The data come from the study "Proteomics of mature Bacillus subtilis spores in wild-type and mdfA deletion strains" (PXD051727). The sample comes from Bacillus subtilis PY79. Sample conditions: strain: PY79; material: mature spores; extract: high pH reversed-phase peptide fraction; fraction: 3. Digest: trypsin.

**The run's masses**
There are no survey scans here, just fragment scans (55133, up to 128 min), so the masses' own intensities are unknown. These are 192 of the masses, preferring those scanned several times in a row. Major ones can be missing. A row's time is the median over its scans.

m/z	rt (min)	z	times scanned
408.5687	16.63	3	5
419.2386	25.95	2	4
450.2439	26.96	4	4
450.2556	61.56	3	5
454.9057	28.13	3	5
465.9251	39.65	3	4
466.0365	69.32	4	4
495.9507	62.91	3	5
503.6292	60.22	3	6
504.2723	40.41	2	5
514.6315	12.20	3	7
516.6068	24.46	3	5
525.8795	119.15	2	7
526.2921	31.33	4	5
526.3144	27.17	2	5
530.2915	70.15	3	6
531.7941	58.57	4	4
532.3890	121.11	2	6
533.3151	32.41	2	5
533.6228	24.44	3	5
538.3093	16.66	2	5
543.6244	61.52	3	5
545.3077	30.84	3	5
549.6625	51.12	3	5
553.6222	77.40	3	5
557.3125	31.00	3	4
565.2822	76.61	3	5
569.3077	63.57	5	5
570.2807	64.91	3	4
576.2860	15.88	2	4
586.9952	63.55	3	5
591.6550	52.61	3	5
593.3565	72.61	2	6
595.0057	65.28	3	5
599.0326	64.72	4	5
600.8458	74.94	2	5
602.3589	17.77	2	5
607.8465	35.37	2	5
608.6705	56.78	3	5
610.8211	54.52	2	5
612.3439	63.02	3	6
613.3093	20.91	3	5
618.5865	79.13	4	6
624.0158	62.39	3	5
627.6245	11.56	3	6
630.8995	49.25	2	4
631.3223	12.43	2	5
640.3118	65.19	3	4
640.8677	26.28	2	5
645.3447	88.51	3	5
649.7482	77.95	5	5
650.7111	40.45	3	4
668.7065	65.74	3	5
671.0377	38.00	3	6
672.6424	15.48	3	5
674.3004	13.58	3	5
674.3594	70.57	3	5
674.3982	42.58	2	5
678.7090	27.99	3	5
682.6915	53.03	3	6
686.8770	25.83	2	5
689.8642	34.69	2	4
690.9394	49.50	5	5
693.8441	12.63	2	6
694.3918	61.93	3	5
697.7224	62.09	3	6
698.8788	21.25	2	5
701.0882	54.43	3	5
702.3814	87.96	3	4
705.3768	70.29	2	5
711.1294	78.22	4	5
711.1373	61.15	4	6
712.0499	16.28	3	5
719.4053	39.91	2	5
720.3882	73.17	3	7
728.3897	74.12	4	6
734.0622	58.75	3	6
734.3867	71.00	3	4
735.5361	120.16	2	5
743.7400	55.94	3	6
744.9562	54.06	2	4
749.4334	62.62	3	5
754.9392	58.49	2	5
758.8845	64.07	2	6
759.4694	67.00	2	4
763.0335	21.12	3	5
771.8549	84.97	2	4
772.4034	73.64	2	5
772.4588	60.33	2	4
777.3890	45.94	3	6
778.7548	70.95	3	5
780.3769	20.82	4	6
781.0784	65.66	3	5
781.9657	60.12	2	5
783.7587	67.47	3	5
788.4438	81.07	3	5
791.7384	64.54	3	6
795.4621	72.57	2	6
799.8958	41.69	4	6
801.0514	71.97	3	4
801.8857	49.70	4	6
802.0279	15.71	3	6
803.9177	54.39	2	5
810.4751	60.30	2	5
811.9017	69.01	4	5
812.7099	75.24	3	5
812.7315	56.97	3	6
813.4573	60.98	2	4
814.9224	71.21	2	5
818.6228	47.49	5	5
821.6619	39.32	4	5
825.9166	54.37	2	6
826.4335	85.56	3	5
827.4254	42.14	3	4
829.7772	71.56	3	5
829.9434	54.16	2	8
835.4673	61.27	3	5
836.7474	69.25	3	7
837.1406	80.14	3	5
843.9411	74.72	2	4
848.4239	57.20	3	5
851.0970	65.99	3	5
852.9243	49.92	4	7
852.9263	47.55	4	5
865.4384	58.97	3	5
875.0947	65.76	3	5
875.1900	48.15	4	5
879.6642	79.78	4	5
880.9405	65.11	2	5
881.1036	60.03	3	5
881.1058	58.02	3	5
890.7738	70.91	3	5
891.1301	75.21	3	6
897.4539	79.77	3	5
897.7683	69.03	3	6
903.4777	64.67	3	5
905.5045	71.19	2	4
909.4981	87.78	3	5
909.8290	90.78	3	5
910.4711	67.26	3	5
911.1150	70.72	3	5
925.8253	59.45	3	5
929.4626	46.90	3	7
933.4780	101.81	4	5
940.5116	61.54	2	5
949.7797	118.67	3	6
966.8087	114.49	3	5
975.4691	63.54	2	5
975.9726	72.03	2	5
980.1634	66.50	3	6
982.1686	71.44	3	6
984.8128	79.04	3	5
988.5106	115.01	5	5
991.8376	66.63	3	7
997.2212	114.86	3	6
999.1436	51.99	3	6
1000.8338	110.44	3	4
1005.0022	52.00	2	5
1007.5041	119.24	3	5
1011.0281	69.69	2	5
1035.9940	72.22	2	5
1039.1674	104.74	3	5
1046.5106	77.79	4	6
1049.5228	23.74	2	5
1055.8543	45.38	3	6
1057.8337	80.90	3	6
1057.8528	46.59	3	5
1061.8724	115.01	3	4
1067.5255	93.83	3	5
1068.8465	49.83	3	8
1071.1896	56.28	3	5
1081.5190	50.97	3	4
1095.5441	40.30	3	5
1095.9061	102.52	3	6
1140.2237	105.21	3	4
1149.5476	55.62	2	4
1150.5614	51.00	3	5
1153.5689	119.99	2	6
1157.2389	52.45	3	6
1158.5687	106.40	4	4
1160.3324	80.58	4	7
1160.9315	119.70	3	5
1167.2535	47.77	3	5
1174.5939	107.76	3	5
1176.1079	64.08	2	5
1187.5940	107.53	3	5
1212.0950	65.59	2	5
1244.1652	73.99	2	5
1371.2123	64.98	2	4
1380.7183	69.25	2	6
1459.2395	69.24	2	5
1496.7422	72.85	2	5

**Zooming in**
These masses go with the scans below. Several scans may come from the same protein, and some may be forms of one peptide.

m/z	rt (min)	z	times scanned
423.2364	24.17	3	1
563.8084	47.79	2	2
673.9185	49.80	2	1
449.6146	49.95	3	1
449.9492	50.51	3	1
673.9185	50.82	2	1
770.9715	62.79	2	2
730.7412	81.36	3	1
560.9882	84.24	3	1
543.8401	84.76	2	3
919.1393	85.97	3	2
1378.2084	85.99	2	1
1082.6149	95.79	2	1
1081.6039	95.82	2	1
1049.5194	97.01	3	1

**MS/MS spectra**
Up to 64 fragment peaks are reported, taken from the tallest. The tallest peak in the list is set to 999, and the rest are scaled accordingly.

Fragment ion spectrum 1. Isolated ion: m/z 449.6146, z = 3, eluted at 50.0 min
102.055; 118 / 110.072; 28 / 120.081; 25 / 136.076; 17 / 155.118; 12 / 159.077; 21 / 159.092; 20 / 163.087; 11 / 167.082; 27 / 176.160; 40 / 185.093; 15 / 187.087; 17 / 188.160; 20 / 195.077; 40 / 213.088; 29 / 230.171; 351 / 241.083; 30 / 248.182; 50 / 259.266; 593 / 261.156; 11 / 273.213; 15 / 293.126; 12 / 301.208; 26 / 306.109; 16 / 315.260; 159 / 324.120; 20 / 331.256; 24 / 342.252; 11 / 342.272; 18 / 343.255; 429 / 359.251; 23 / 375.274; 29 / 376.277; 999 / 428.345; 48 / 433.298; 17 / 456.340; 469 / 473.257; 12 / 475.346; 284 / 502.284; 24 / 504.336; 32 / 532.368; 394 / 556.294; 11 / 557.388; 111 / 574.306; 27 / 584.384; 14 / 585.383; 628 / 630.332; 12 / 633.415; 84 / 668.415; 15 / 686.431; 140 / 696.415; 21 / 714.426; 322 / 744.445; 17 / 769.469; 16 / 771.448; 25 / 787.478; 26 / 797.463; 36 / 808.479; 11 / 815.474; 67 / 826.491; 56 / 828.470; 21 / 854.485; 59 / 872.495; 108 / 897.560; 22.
Candidates, best first:
1) [TMT6plex]-IIEETGVK[TMT6plex] (prob. 99%)
From: Polyribonucleotide nucleotidyltransferase (pnp, P50849)
Peaks accounted for:
- 102.055: E immonium
- 159.077: internal TG
- 230.171: cleaved tag
- 315.260: a1+
- 343.255: b1+
- 359.251: y1-NH3+
- 376.277: y1+
- 428.345: a2+
- 456.340: b2+
- 475.346: y2+
- 532.368: y3+
- 557.388: a3+
- 585.383: b3+
- 633.415: y4+
- 686.431: a4+
- 696.415: b4-H2O+
- 714.426: b4+
- 744.445: y5-H2O+
- 787.478: a5+
- 797.463: b5-H2O+
- 815.474: b5+
- 854.485: b6-H2O+
- 872.495: b6+

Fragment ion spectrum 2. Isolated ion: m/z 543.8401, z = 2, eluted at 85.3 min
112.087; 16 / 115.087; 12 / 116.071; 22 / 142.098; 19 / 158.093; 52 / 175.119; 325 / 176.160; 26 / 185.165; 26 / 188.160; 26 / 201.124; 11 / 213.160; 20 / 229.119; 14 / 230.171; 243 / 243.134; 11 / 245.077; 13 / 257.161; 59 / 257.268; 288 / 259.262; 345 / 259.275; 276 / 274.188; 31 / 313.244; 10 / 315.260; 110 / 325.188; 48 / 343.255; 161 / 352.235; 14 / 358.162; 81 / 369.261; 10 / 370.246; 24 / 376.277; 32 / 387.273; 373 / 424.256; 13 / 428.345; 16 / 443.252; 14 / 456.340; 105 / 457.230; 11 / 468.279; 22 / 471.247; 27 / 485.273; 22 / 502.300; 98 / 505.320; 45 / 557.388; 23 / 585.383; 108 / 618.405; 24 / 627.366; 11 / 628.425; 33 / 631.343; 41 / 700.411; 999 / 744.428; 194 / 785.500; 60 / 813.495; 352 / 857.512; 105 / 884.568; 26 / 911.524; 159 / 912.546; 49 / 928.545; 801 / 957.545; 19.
Candidates, best first:
1) [TMT6plex]-IIEDLVR (prob. 99%)
From: Polyribonucleotide nucleotidyltransferase (pnp, P50849)
Peaks accounted for:
- 112.087: R-NH3 immonium
- 158.093: y1-NH3+
- 175.119: y1+
- 185.165: internal LV-CO
- 201.124: internal DL-CO
- 213.160: internal LV
- 229.119: internal DL
- 230.171: cleaved tag
- 243.134: internal IE
- 245.077: internal ED
- 257.161: y2-NH3+
- 274.188: y2+
- 315.260: a1+
- 343.255: b1+
- 358.162: internal IED
- 369.261: y3-H2O+
- 370.246: y3-NH3+
- 387.273: y3+
- 428.345: a2+
- 456.340: b2+
- 457.230: internal EDLV
- 471.247: internal IEDL
- 485.273: y4-NH3+
- 502.300: y4+
- 557.388: a3+
- 585.383: b3+
- 631.343: y5+
- 700.411: b4+
- 744.428: y6+
- 785.500: a5+
- 813.495: b5+

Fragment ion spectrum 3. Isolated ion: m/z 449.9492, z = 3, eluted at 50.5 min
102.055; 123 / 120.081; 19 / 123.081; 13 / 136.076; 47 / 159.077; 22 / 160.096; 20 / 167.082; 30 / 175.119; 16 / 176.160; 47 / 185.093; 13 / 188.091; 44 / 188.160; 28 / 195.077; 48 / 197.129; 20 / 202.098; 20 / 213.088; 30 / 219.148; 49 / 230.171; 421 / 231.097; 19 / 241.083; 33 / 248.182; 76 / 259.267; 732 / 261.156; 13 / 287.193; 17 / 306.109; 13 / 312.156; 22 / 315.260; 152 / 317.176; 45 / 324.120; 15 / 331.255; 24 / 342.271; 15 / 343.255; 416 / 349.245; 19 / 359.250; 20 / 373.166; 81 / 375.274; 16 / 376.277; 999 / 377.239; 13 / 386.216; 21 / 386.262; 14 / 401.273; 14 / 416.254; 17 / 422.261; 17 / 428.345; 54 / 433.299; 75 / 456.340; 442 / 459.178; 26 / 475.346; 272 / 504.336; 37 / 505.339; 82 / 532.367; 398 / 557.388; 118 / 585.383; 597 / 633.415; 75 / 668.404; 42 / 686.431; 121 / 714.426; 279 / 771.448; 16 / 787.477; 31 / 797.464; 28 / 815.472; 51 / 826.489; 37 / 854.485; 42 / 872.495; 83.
Candidates, best first:
1) [TMT6plex]-IIEETGVK[TMT6plex] via the M+1 peak (prob. 99%)
From: Polyribonucleotide nucleotidyltransferase (pnp, P50849)
Peaks accounted for:
- 102.055: E immonium
- 159.077: internal TG
- 213.088: internal ET-H2O
- 230.171: cleaved tag
- 231.097: internal ET
- 315.260: a1+
- 343.255: b1+
- 359.250: y1-NH3+
- 376.277: y1+
- 428.345: a2+
- 456.340: b2+
- 475.346: y2+
- 532.367: y3+
- 557.388: a3+
- 585.383: b3+
- 633.415: y4+
- 686.431: a4+
- 714.426: b4+
- 787.477: a5+
- 797.464: b5-H2O+
- 815.472: b5+
- 854.485: b6-H2O+
- 872.495: b6+

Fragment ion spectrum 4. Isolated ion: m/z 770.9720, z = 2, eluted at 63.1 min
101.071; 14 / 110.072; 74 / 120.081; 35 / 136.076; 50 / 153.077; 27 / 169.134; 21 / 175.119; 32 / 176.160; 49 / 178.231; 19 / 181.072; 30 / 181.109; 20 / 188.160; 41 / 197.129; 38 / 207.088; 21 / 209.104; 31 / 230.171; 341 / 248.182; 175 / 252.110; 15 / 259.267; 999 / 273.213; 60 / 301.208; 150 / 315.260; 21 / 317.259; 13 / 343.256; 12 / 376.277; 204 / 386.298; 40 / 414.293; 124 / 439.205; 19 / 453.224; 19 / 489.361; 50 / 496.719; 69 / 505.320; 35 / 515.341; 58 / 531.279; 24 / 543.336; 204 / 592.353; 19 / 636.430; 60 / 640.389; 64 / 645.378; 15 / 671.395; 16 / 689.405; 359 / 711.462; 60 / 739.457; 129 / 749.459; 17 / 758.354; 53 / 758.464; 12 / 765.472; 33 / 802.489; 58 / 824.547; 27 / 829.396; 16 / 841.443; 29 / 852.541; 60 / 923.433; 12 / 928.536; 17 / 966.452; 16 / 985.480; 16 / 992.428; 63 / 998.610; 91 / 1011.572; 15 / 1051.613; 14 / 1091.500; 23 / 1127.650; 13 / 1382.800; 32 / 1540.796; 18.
Candidates, best first:
1) [TMT6plex]-ALEPVIPSEK[TMT6plex] (prob. 99%)
From: Polyribonucleotide nucleotidyltransferase (pnp, P50849)
Peaks accounted for:
- 230.171: cleaved tag
- 273.213: a1+
- 301.208: b1+
- 376.277: y1+
- 386.298: a2+
- 414.293: b2+
- 505.320: y2+
- 515.341: a3+
- 543.336: b3+
- 592.353: y3+
- 640.389: b4+
- 671.395: y4-H2O+
- 689.405: y4+
- 711.462: a5+
- 739.457: b5+
- 802.489: y5+
- 824.547: a6+
- 852.541: b6+
- 998.610: y7+
- 1127.650: y8+

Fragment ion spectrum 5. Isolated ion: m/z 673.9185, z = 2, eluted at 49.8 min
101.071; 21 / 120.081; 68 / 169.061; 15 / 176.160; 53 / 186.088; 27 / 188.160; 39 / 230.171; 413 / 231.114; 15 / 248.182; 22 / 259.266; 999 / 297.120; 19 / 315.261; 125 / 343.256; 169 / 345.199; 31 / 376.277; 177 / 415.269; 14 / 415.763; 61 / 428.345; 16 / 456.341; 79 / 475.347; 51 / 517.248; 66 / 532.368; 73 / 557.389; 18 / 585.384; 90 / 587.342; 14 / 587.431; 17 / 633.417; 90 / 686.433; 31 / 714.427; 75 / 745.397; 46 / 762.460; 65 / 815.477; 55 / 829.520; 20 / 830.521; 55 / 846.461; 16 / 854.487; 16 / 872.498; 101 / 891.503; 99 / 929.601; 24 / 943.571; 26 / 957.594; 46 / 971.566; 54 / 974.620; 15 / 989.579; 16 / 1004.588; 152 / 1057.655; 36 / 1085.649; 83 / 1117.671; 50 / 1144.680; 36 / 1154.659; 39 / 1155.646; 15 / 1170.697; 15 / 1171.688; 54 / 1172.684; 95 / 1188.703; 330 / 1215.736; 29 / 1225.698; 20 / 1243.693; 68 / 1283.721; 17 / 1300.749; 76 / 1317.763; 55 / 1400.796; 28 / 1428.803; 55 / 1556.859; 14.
Same neutral mass as scan 1, at another charge and at about the same time. Recurring here: that scan's b3+, b4+, b5+, b6+, y1+, y2+, y3+ and y4+.
Candidates, best first:
1) [TMT6plex]-IIEETGVK[TMT6plex] (prob. 99%)
From: Polyribonucleotide nucleotidyltransferase (pnp, P50849)
Peaks accounted for:
- 230.171: cleaved tag
- 315.261: a1+
- 343.256: b1+
- 376.277: y1+
- 428.345: a2+
- 456.341: b2+
- 475.347: y2+
- 532.368: y3+
- 557.389: a3+
- 585.384: b3+
- 633.417: y4+
- 686.433: a4+
- 714.427: b4+
- 762.460: y5+
- 815.477: b5+
- 854.487: b6-H2O+
- 872.498: b6+
- 891.503: y6+
- 943.571: a7+
- 971.566: b7+
- 1004.588: y7+
Probably mixed in: [TMT6plex]-K[TMT6plex]QNQQSAAGQGQFGTEFASETDAQQVR (5+, m/z 674.74): b4+ 957.594, b5+ 1085.649, b6+ 1172.684, b11+ 1556.859

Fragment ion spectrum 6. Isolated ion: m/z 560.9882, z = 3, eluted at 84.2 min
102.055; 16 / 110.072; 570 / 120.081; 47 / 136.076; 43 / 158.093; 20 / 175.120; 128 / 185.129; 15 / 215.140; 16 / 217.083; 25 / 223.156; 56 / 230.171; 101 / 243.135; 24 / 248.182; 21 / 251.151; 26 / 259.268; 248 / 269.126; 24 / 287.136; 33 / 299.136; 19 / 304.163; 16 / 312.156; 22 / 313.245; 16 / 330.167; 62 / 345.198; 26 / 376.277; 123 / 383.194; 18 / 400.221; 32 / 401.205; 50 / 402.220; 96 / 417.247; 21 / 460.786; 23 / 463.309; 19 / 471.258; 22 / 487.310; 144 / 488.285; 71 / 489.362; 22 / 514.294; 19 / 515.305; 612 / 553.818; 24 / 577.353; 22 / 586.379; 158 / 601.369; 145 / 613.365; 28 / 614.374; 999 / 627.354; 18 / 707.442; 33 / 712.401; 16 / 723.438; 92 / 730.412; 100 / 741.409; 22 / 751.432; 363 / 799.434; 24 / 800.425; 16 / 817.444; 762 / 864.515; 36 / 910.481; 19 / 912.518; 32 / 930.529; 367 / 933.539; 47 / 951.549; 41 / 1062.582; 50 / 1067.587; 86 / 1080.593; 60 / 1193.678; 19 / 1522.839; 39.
Candidates, best first:
1) [TMT6plex]-DGLVHISELALER (prob. 99%)
From: Polyribonucleotide nucleotidyltransferase (pnp, P50849)
Peaks accounted for:
- 102.055: E immonium
- 110.072: H immonium
- 158.093: y1-NH3+
- 175.120: y1+
- 185.129: internal LA
- 215.140: internal EL-CO
- 217.083: internal SE
- 223.156: internal HI-CO
- 230.171: cleaved tag
- 243.135: internal EL
- 251.151: internal HI
- 287.136: y2-NH3+
- 304.163: y2+
- 312.156: internal ISE-H2O
- 330.167: internal ISE
- 345.198: b1+
- 400.221: y3-NH3+
- 401.205: internal SELA
- 402.220: b2+
- 417.247: y3+
- 471.258: y4-NH3+
- 487.310: a3+
- 488.285: y4+
- 515.305: b3+
- 586.379: a4+
- 601.369: y5+
- 614.374: b4+
- 712.401: y6-H2O+
- 723.438: a5+
- 730.412: y6+
- 751.432: b5+
- 799.434: y7-H2O+
- 800.425: y7-NH3+
- 817.444: y7+
- 864.515: b6+
- 912.518: y8-H2O+
- 930.529: y8+
- 933.539: b7-H2O+
- 951.549: b7+
- 1062.582: b8-H2O+
- 1067.587: y9+
- 1080.593: b8+
- 1193.678: b9+

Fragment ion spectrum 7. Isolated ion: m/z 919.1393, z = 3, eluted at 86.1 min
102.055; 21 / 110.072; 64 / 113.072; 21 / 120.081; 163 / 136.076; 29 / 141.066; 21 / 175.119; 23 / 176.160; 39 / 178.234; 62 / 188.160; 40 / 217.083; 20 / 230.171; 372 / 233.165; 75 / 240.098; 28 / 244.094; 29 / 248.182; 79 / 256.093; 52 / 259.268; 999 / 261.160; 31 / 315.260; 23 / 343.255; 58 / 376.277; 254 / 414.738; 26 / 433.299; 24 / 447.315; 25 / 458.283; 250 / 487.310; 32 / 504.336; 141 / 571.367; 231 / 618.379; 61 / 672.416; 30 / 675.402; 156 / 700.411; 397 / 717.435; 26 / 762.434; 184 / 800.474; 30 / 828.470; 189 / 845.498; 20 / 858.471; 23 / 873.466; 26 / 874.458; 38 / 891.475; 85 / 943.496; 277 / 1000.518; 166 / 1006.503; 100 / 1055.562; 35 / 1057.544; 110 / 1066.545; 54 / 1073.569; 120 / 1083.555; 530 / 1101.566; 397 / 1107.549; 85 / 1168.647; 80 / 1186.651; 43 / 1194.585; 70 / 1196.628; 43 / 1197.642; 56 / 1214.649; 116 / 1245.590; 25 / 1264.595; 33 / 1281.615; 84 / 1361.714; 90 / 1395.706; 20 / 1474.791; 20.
Candidates, best first:
1) [TMT6plex]-IDIEQDGTIFISSTDESGNQK[TMT6plex] (prob. 99%)
From: Polyribonucleotide nucleotidyltransferase (pnp, P50849)
Peaks accounted for:
- 102.055: E immonium
- 120.081: F immonium
- 217.083: internal TD
- 230.171: cleaved tag
- 233.165: internal IF-CO
- 244.094: internal QD
- 261.160: internal IF
- 315.260: a1+
- 343.255: b1+
- 376.277: y1+
- 458.283: b2+
- 487.310: y2-NH3+
- 504.336: y2+
- 571.367: b3+
- 618.379: y3+
- 672.416: a4+
- 675.402: y4+
- 700.411: b4+
- 762.434: y5+
- 800.474: a5+
- 828.470: b5+
- 873.466: y6-H2O+
- 874.458: y6-NH3+
- 891.475: y6+
- 943.496: b6+
- 1000.518: b7+
- 1006.503: y7+
- 1073.569: a8+
- 1083.555: b8-H2O+
- 1101.566: b8+
- 1107.549: y8+
- 1186.651: a9+
- 1194.585: y9+
- 1214.649: b9+
- 1264.595: y10-NH3+
- 1281.615: y10+
- 1361.714: b10+
- 1474.791: b11+

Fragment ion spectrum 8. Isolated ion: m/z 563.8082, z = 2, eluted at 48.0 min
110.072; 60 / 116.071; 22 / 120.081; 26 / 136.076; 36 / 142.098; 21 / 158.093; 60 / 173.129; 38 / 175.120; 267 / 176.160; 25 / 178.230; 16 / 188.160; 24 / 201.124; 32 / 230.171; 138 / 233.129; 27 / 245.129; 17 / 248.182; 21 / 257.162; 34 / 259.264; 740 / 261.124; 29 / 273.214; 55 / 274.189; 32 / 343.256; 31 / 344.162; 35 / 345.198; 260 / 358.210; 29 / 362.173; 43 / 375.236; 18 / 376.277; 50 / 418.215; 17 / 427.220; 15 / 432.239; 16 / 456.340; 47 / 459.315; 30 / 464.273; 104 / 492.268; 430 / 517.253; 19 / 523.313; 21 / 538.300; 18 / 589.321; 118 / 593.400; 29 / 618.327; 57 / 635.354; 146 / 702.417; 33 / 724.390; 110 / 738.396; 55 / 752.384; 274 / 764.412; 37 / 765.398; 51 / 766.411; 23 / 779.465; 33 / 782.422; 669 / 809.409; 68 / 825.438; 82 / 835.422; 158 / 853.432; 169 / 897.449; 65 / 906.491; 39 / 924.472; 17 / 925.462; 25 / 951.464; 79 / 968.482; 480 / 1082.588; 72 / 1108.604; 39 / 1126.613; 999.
Candidates, best first:
1) [TMT6plex]-DFPYTVR (prob. 99%)
From: Polyribonucleotide nucleotidyltransferase (pnp, P50849)
Peaks accounted for:
- 120.081: F immonium
- 136.076: Y immonium
- 158.093: y1-NH3+
- 173.129: internal TV-CO
- 175.120: y1+
- 201.124: internal TV
- 230.171: cleaved tag
- 233.129: internal PY-CO
- 245.129: internal FP
- 257.162: y2-NH3+
- 261.124: internal PY
- 274.189: y2+
- 344.162: internal PYT-H2O
- 345.198: b1+
- 358.210: y3-NH3+
- 362.173: internal PYT
- 375.236: y3+
- 464.273: a2+
- 492.268: b2+
- 538.300: y4+
- 589.321: b3+
- 618.327: y5-NH3+
- 635.354: y5+
- 724.390: a4+
- 752.384: b4+
- 764.412: y6-H2O+
- 765.398: y6-NH3+
- 782.422: y6+
- 825.438: a5+
- 835.422: b5-H2O+
- 853.432: b5+
- 1126.613: precursor+

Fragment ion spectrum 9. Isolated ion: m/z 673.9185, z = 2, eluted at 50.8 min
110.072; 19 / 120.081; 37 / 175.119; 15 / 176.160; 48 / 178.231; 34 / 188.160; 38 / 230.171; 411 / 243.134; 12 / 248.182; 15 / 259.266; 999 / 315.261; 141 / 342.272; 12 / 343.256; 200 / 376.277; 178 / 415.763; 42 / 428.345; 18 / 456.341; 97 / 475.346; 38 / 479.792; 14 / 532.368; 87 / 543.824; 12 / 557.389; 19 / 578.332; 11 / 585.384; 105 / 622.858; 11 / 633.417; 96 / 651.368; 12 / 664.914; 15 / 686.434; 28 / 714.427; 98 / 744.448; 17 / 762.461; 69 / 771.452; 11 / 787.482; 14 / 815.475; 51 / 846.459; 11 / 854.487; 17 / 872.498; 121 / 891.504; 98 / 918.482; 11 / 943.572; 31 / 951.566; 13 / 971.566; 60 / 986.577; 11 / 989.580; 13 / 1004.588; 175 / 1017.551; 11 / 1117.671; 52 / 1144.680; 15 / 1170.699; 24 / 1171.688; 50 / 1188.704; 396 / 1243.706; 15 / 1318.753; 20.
Same precursor as scan 5. The peaks in common include scan 5's b7+, y1+, y2+, y3+, y4+, y5+, y6+ and y7+.
Candidates, best first:
1) [TMT6plex]-IIEETGVK[TMT6plex] (prob. 99%)
From: Polyribonucleotide nucleotidyltransferase (pnp, P50849)
Peaks accounted for:
- 230.171: cleaved tag
- 243.134: internal IE
- 315.261: a1+
- 343.256: b1+
- 376.277: y1+
- 428.345: a2+
- 456.341: b2+
- 475.346: y2+
- 532.368: y3+
- 557.389: a3+
- 585.384: b3+
- 633.417: y4+
- 664.914: precursor-H2O++
- 686.434: a4+
- 714.427: b4+
- 744.448: y5-H2O+
- 762.461: y5+
- 787.482: a5+
- 815.475: b5+
- 854.487: b6-H2O+
- 872.498: b6+
- 891.504: y6+
- 943.572: a7+
- 971.566: b7+
- 986.577: y7-H2O+
- 1004.588: y7+

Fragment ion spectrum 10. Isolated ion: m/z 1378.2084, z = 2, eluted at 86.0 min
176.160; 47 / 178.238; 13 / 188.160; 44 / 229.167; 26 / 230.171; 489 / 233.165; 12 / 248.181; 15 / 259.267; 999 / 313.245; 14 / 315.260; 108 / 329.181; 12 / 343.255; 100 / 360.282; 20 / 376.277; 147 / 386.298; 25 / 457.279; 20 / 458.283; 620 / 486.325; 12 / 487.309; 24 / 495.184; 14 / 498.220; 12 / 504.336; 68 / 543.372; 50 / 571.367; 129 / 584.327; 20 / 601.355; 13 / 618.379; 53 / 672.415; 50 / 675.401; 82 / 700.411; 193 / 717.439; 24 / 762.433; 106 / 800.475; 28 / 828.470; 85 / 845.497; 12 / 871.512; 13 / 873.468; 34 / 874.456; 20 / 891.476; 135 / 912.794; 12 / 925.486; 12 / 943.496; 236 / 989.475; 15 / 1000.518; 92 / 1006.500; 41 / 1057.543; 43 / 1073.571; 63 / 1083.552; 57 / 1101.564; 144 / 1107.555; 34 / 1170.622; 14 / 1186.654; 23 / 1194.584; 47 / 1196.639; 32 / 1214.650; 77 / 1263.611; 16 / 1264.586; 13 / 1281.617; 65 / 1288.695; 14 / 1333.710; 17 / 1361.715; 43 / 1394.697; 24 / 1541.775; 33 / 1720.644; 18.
The same neutral mass as scan 7, in a different charge state and at about the same time. Shared peaks include that scan's y3+, y4+, y5+, y6+, y7+, y8+, y9+ and y10+.
Candidates, best first:
1) [TMT6plex]-IDIEQDGTIFISSTDESGNQK[TMT6plex] (prob. 99%)
From: Polyribonucleotide nucleotidyltransferase (pnp, P50849)
Peaks accounted for:
- 230.171: cleaved tag
- 315.260: a1+
- 343.255: b1+
- 376.277: y1+
- 458.283: b2+
- 486.325: y2-H2O+
- 487.309: y2-NH3+
- 504.336: y2+
- 543.372: a3+
- 571.367: b3+
- 601.355: y3-NH3+
- 618.379: y3+
- 672.415: a4+
- 675.401: y4+
- 700.411: b4+
- 762.433: y5+
- 800.475: a5+
- 828.470: b5+
- 873.468: y6-H2O+
- 874.456: y6-NH3+
- 891.476: y6+
- 925.486: b6-H2O+
- 943.496: b6+
- 989.475: y7-NH3+
- 1000.518: b7+
- 1006.500: y7+
- 1073.571: a8+
- 1083.552: b8-H2O+
- 1101.564: b8+
- 1107.555: y8+
- 1186.654: a9+
- 1194.584: y9+
- 1196.639: b9-H2O+
- 1214.650: b9+
- 1263.611: y10-H2O+
- 1264.586: y10-NH3+
- 1281.617: y10+
- 1361.715: b10+
- 1394.697: y11+
- 1541.775: y12+

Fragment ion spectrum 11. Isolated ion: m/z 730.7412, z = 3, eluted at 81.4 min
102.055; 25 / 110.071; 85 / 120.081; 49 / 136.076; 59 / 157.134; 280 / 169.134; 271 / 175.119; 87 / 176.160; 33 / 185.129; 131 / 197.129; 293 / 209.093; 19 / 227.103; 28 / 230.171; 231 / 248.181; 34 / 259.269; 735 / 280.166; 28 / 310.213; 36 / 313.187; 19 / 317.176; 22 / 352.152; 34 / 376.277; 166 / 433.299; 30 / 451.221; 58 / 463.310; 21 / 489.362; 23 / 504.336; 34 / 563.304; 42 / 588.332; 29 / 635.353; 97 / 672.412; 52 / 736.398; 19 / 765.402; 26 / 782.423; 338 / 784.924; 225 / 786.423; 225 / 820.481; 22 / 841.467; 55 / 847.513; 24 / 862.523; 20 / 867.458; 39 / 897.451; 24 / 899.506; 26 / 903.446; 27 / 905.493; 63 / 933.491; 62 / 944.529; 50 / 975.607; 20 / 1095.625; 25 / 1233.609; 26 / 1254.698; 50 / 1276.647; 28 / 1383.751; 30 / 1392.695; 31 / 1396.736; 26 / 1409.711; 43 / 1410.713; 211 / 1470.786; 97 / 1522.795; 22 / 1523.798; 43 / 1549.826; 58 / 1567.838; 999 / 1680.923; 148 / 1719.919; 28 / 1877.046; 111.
Compared with scan 8, the neutral mass is about 1063.60 Da heavier. Shared peaks include that scan's y1+, y5+ and y6+.
Candidates, best first:
1) ALEPVIPSEK[TMT6plex]DFPYTVR (prob. 99%)
From: Polyribonucleotide nucleotidyltransferase (pnp, P50849)
Peaks accounted for:
- 102.055: E immonium
- 120.081: F immonium
- 136.076: Y immonium
- 157.134: a2+
- 169.134: internal PV-CO
- 175.119: y1+
- 185.129: b2+
- 197.129: internal PV
- 209.093: internal EP-H2O
- 227.103: internal EP
- 230.171: cleaved tag
- 310.213: internal PVI
- 635.353: y5+
- 765.402: y6-NH3+
- 782.423: y6+
- 786.423: internal PSEK[TMT6plex]D
- 897.451: y7+
- 933.491: internal PSEK[TMT6plex]DF
- 1254.698: y8+
- 1383.751: y9+
- 1470.786: y10+
- 1549.826: y11-H2O+
- 1567.838: y11+
- 1680.923: y12+
- 1877.046: y14+

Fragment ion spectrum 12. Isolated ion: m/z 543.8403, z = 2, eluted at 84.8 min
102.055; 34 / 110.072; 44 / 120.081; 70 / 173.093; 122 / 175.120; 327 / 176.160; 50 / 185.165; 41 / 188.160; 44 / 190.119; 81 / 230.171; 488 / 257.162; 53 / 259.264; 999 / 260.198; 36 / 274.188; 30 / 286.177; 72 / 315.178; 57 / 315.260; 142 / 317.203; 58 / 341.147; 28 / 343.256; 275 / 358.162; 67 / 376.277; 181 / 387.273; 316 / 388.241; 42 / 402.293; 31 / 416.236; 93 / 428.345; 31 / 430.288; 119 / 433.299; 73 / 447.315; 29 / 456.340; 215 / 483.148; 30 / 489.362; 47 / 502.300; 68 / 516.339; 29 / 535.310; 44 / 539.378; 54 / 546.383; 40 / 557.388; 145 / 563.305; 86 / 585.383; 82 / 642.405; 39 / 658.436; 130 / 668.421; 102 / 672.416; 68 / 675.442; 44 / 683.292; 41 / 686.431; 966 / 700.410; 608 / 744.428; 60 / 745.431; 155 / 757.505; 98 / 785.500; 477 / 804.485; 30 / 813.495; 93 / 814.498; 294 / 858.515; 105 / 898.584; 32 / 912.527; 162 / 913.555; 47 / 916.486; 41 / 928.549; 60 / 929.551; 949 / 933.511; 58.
Same precursor as scan 2. Recurring here: scan 2's b3+, b4+, b5+, y1+, y2+, y3+, y4+ and y6+.
Candidates, best first:
1) [TMT6plex]-IIEDLVR (prob. 99%)
From: Polyribonucleotide nucleotidyltransferase (pnp, P50849)
Peaks accounted for:
- 102.055: E immonium
- 175.120: y1+
- 230.171: cleaved tag
- 257.162: y2-NH3+
- 274.188: y2+
- 315.260: a1+
- 343.256: b1+
- 358.162: internal IED
- 387.273: y3+
- 428.345: a2+
- 456.340: b2+
- 502.300: y4+
- 557.388: a3+
- 585.383: b3+
- 672.416: a4+
- 700.410: b4+
- 744.428: y6+
- 785.500: a5+
- 813.495: b5+

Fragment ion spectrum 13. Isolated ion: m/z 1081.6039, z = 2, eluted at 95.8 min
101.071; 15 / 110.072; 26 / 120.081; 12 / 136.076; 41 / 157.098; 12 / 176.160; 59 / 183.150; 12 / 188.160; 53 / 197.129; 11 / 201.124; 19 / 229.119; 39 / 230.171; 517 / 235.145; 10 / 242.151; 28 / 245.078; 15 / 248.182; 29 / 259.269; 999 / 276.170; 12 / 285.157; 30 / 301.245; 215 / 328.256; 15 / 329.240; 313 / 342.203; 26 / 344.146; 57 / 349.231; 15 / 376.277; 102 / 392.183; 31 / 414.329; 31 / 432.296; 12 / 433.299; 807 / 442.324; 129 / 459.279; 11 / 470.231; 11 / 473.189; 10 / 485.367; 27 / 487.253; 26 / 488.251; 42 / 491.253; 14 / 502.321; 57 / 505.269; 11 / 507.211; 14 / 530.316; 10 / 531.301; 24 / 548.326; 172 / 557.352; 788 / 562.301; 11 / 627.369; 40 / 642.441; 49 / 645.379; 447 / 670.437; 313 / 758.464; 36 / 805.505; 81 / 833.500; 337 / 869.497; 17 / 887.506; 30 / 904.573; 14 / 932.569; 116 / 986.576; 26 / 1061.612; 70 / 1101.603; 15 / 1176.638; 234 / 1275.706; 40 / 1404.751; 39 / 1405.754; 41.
Candidates, best first:
1) [TMT6plex]-VIDLYVEDVELPN[Deamidated]GK[TMT6plex] (prob. 99%)
From: ADP-ribose pyrophosphatase (nudF, P54570)
Peaks accounted for:
- 136.076: Y immonium
- 201.124: internal ID-CO
- 229.119: internal ID
- 230.171: cleaved tag
- 245.078: internal ED
- 301.245: a1+
- 329.240: b1+
- 342.203: internal IDL
- 344.146: internal VED
- 376.277: y1+
- 392.183: internal DLY
- 414.329: a2+
- 433.299: y2+
- 442.324: b2+
- 473.189: internal EDVE
- 491.253: internal DLYV
- 505.269: internal IDLY
- 507.211: internal YVED
- 530.316: y3-H2O+
- 531.301: y3-NH3+
- 548.326: y3+
- 557.352: b3+
- 627.369: y4-H2O+
- 642.441: a4+
- 645.379: y4+
- 670.437: b4+
- 758.464: y5+
- 805.505: a5+
- 833.500: b5+
- 869.497: y6-H2O+
- 887.506: y6+
- 904.573: a6+
- 932.569: b6+
- 986.576: y7+
- 1061.612: b7+
- 1101.603: y8+
- 1176.638: b8+
- 1275.706: b9+
- 1404.751: b10+
- 1405.754: b10+ M+1

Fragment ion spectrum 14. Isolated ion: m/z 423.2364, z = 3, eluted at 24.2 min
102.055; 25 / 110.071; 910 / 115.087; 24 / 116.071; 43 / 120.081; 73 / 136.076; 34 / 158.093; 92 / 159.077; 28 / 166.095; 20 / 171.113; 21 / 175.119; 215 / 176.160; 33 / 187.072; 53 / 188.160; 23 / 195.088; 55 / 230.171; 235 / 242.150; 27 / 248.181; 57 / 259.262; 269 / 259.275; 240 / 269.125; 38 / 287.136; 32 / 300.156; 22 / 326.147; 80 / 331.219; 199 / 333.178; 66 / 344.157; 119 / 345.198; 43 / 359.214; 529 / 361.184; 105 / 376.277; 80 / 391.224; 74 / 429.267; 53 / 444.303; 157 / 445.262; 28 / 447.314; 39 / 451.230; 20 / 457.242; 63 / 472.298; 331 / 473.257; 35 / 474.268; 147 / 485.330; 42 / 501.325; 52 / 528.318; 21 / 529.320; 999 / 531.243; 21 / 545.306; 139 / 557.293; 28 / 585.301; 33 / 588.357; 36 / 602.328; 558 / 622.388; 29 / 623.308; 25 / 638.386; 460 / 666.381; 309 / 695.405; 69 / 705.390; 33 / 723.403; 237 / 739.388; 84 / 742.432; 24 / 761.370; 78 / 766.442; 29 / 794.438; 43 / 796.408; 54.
Candidates, best first:
1) [TMT6plex]-EIGHGALGER (prob. 99%)
From: Polyribonucleotide nucleotidyltransferase (pnp, P50849)
Peaks accounted for:
- 102.055: E immonium
- 110.071: H immonium
- 158.093: y1-NH3+
- 159.077: internal GE-CO
- 171.113: internal IG
- 175.119: y1+
- 187.072: internal GE
- 195.088: internal GH
- 230.171: cleaved tag
- 242.150: internal GAL
- 287.136: y2-NH3+
- 300.156: internal LGE
- 331.219: a1+
- 344.157: y3-NH3+
- 359.214: b1+
- 361.184: y3+
- 444.303: a2+
- 445.262: b7-H2O++
- 457.242: y4-NH3+
- 472.298: b2+
- 474.268: y4+
- 501.325: a3+
- 529.320: b3+
- 545.306: y5+
- 585.301: y6-NH3+
- 602.328: y6+
- 638.386: a4+
- 666.381: b4+
- 695.405: a5+
- 705.390: b5-H2O+
- 723.403: b5+
- 739.388: y7+
- 766.442: a6+
- 794.438: b6+
- 796.408: y8+

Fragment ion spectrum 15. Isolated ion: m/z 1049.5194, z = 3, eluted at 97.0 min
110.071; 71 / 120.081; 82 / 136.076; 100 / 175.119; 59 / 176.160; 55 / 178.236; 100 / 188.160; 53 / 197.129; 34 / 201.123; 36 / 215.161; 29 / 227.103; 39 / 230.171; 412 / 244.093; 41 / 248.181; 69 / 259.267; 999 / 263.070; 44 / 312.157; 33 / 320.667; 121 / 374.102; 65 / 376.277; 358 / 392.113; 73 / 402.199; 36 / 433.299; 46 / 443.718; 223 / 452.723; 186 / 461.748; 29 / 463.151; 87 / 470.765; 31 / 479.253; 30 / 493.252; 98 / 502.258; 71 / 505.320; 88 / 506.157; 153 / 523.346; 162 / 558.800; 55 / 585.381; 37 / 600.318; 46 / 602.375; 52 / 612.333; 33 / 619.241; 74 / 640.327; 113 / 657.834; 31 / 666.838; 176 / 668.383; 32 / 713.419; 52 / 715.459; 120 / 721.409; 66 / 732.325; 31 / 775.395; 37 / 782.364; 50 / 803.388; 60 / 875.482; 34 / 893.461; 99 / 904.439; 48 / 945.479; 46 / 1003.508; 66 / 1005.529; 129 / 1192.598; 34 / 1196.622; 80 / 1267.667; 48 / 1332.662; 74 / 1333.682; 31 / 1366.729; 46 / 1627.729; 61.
Candidates, best first:
1) [TMT6plex]-SGEHYTVLTDIQGMEDALGDM[Oxidation]DFK[TMT6plex] (prob. 40%)
2) [TMT6plex]-SGEHYTVLTDIQGM[Oxidation]EDALGDMDFK[TMT6plex] (prob. 30%)
From: Polyribonucleotide nucleotidyltransferase (pnp, P50849), if the peptide is right
Fragments explained for the leading candidate:
- 110.071: H immonium
- 120.081: F immonium
- 136.076: Y immonium
- 230.171: cleaved tag
- 320.667: b4++
- 376.277: y1+
- 402.199: b5++
- 443.718: b6-H2O++
- 452.723: b6++
- 493.252: b7-H2O++
- 502.258: b7++
- 523.346: y2+
- 558.800: b8++
- 600.318: b9-H2O++
- 612.333: a4+
- 640.327: b4+
- 657.834: b10-H2O++
- 666.838: b10++
- 721.409: y4-CH4SO+
- 775.395: a5+
- 803.388: b5+
- 893.461: y6-CH4SO+
- 904.439: b6+
- 1003.508: b7+
- 1332.662: b10+

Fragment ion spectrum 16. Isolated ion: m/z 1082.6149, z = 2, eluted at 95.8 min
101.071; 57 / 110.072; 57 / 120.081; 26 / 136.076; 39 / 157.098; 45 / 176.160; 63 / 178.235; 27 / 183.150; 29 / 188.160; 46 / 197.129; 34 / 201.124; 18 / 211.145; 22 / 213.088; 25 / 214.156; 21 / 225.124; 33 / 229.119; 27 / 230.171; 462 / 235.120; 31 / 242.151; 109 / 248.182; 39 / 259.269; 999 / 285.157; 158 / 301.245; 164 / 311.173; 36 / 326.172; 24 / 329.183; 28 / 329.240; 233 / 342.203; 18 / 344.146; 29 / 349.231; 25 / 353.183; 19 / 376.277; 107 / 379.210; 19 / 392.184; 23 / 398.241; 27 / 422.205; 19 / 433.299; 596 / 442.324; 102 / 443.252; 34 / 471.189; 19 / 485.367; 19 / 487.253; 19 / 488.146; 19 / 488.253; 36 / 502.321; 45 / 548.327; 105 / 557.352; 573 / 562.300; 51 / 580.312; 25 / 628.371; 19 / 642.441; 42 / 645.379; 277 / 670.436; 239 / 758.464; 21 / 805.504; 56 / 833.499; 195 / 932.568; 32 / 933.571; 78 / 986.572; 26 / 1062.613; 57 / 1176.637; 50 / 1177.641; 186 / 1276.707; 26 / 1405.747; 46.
Candidates, best first:
1) [TMT6plex]-VIDLYVEDVELPN[Deamidated]GK[TMT6plex] via the M+2 peak (prob. 90%)
From: ADP-ribose pyrophosphatase (nudF, P54570)
Peaks accounted for:
- 136.076: Y immonium
- 183.150: internal LP-CO
- 201.124: internal ID-CO
- 211.145: internal LP
- 213.088: internal PN[Deamidated]
- 229.119: internal ID
- 230.171: cleaved tag
- 301.245: a1+
- 326.172: internal LPN[Deamidated]
- 329.240: b1+
- 342.203: internal IDL
- 344.146: internal VED
- 376.277: y1+
- 392.184: internal DLY
- 433.299: y2+
- 442.324: b2+
- 548.327: y3+
- 557.352: b3+
- 642.441: a4+
- 645.379: y4+
- 670.436: b4+
- 758.464: y5+
- 805.504: a5+
- 833.499: b5+
- 932.568: b6+
- 933.571: b6+ M+1
- 986.572: y7+
- 1176.637: b8+
- 1177.641: b8+ M+1

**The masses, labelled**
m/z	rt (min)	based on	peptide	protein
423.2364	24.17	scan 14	[TMT6plex]-EIGHGALGER	pnp
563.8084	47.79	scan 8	[TMT6plex]-DFPYTVR	pnp
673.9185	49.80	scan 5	[TMT6plex]-IIEETGVK[TMT6plex]	pnp
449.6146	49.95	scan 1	[TMT6plex]-IIEETGVK[TMT6plex]	pnp
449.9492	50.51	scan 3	[TMT6plex]-IIEETGVK[TMT6plex] via the M+1 peak	pnp
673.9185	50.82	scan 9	[TMT6plex]-IIEETGVK[TMT6plex]	pnp
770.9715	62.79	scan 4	[TMT6plex]-ALEPVIPSEK[TMT6plex]	pnp
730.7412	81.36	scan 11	ALEPVIPSEK[TMT6plex]DFPYTVR	pnp
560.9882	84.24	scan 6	[TMT6plex]-DGLVHISELALER	pnp
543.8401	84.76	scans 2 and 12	[TMT6plex]-IIEDLVR	pnp
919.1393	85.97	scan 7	[TMT6plex]-IDIEQDGTIFISSTDESGNQK[TMT6plex]	pnp
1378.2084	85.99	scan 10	[TMT6plex]-IDIEQDGTIFISSTDESGNQK[TMT6plex]	pnp
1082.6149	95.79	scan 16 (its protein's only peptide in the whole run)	[TMT6plex]-VIDLYVEDVELPN[Deamidated]GK[TMT6plex] via the M+2 peak	nudF (rests on one peptide)
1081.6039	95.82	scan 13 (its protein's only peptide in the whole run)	[TMT6plex]-VIDLYVEDVELPN[Deamidated]GK[TMT6plex]	nudF (rests on one peptide)
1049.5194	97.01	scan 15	[TMT6plex]-SGEHYTVLTDIQGMEDALGDM[Oxidation]DFK[TMT6plex] (only a guess)	pnp, if the peptide is right

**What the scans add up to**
- Scans 1, 2, 3, 4, 5, 6, 7, 8, 9, 10, 11, 12 and 14: 8 peptides of Polyribonucleotide nucleotidyltransferase (pnp, P50849). These scans cover residues 401-427, 580-608, 612-618 and 647-659 of its 705 residues. Scan 15 may belong here too.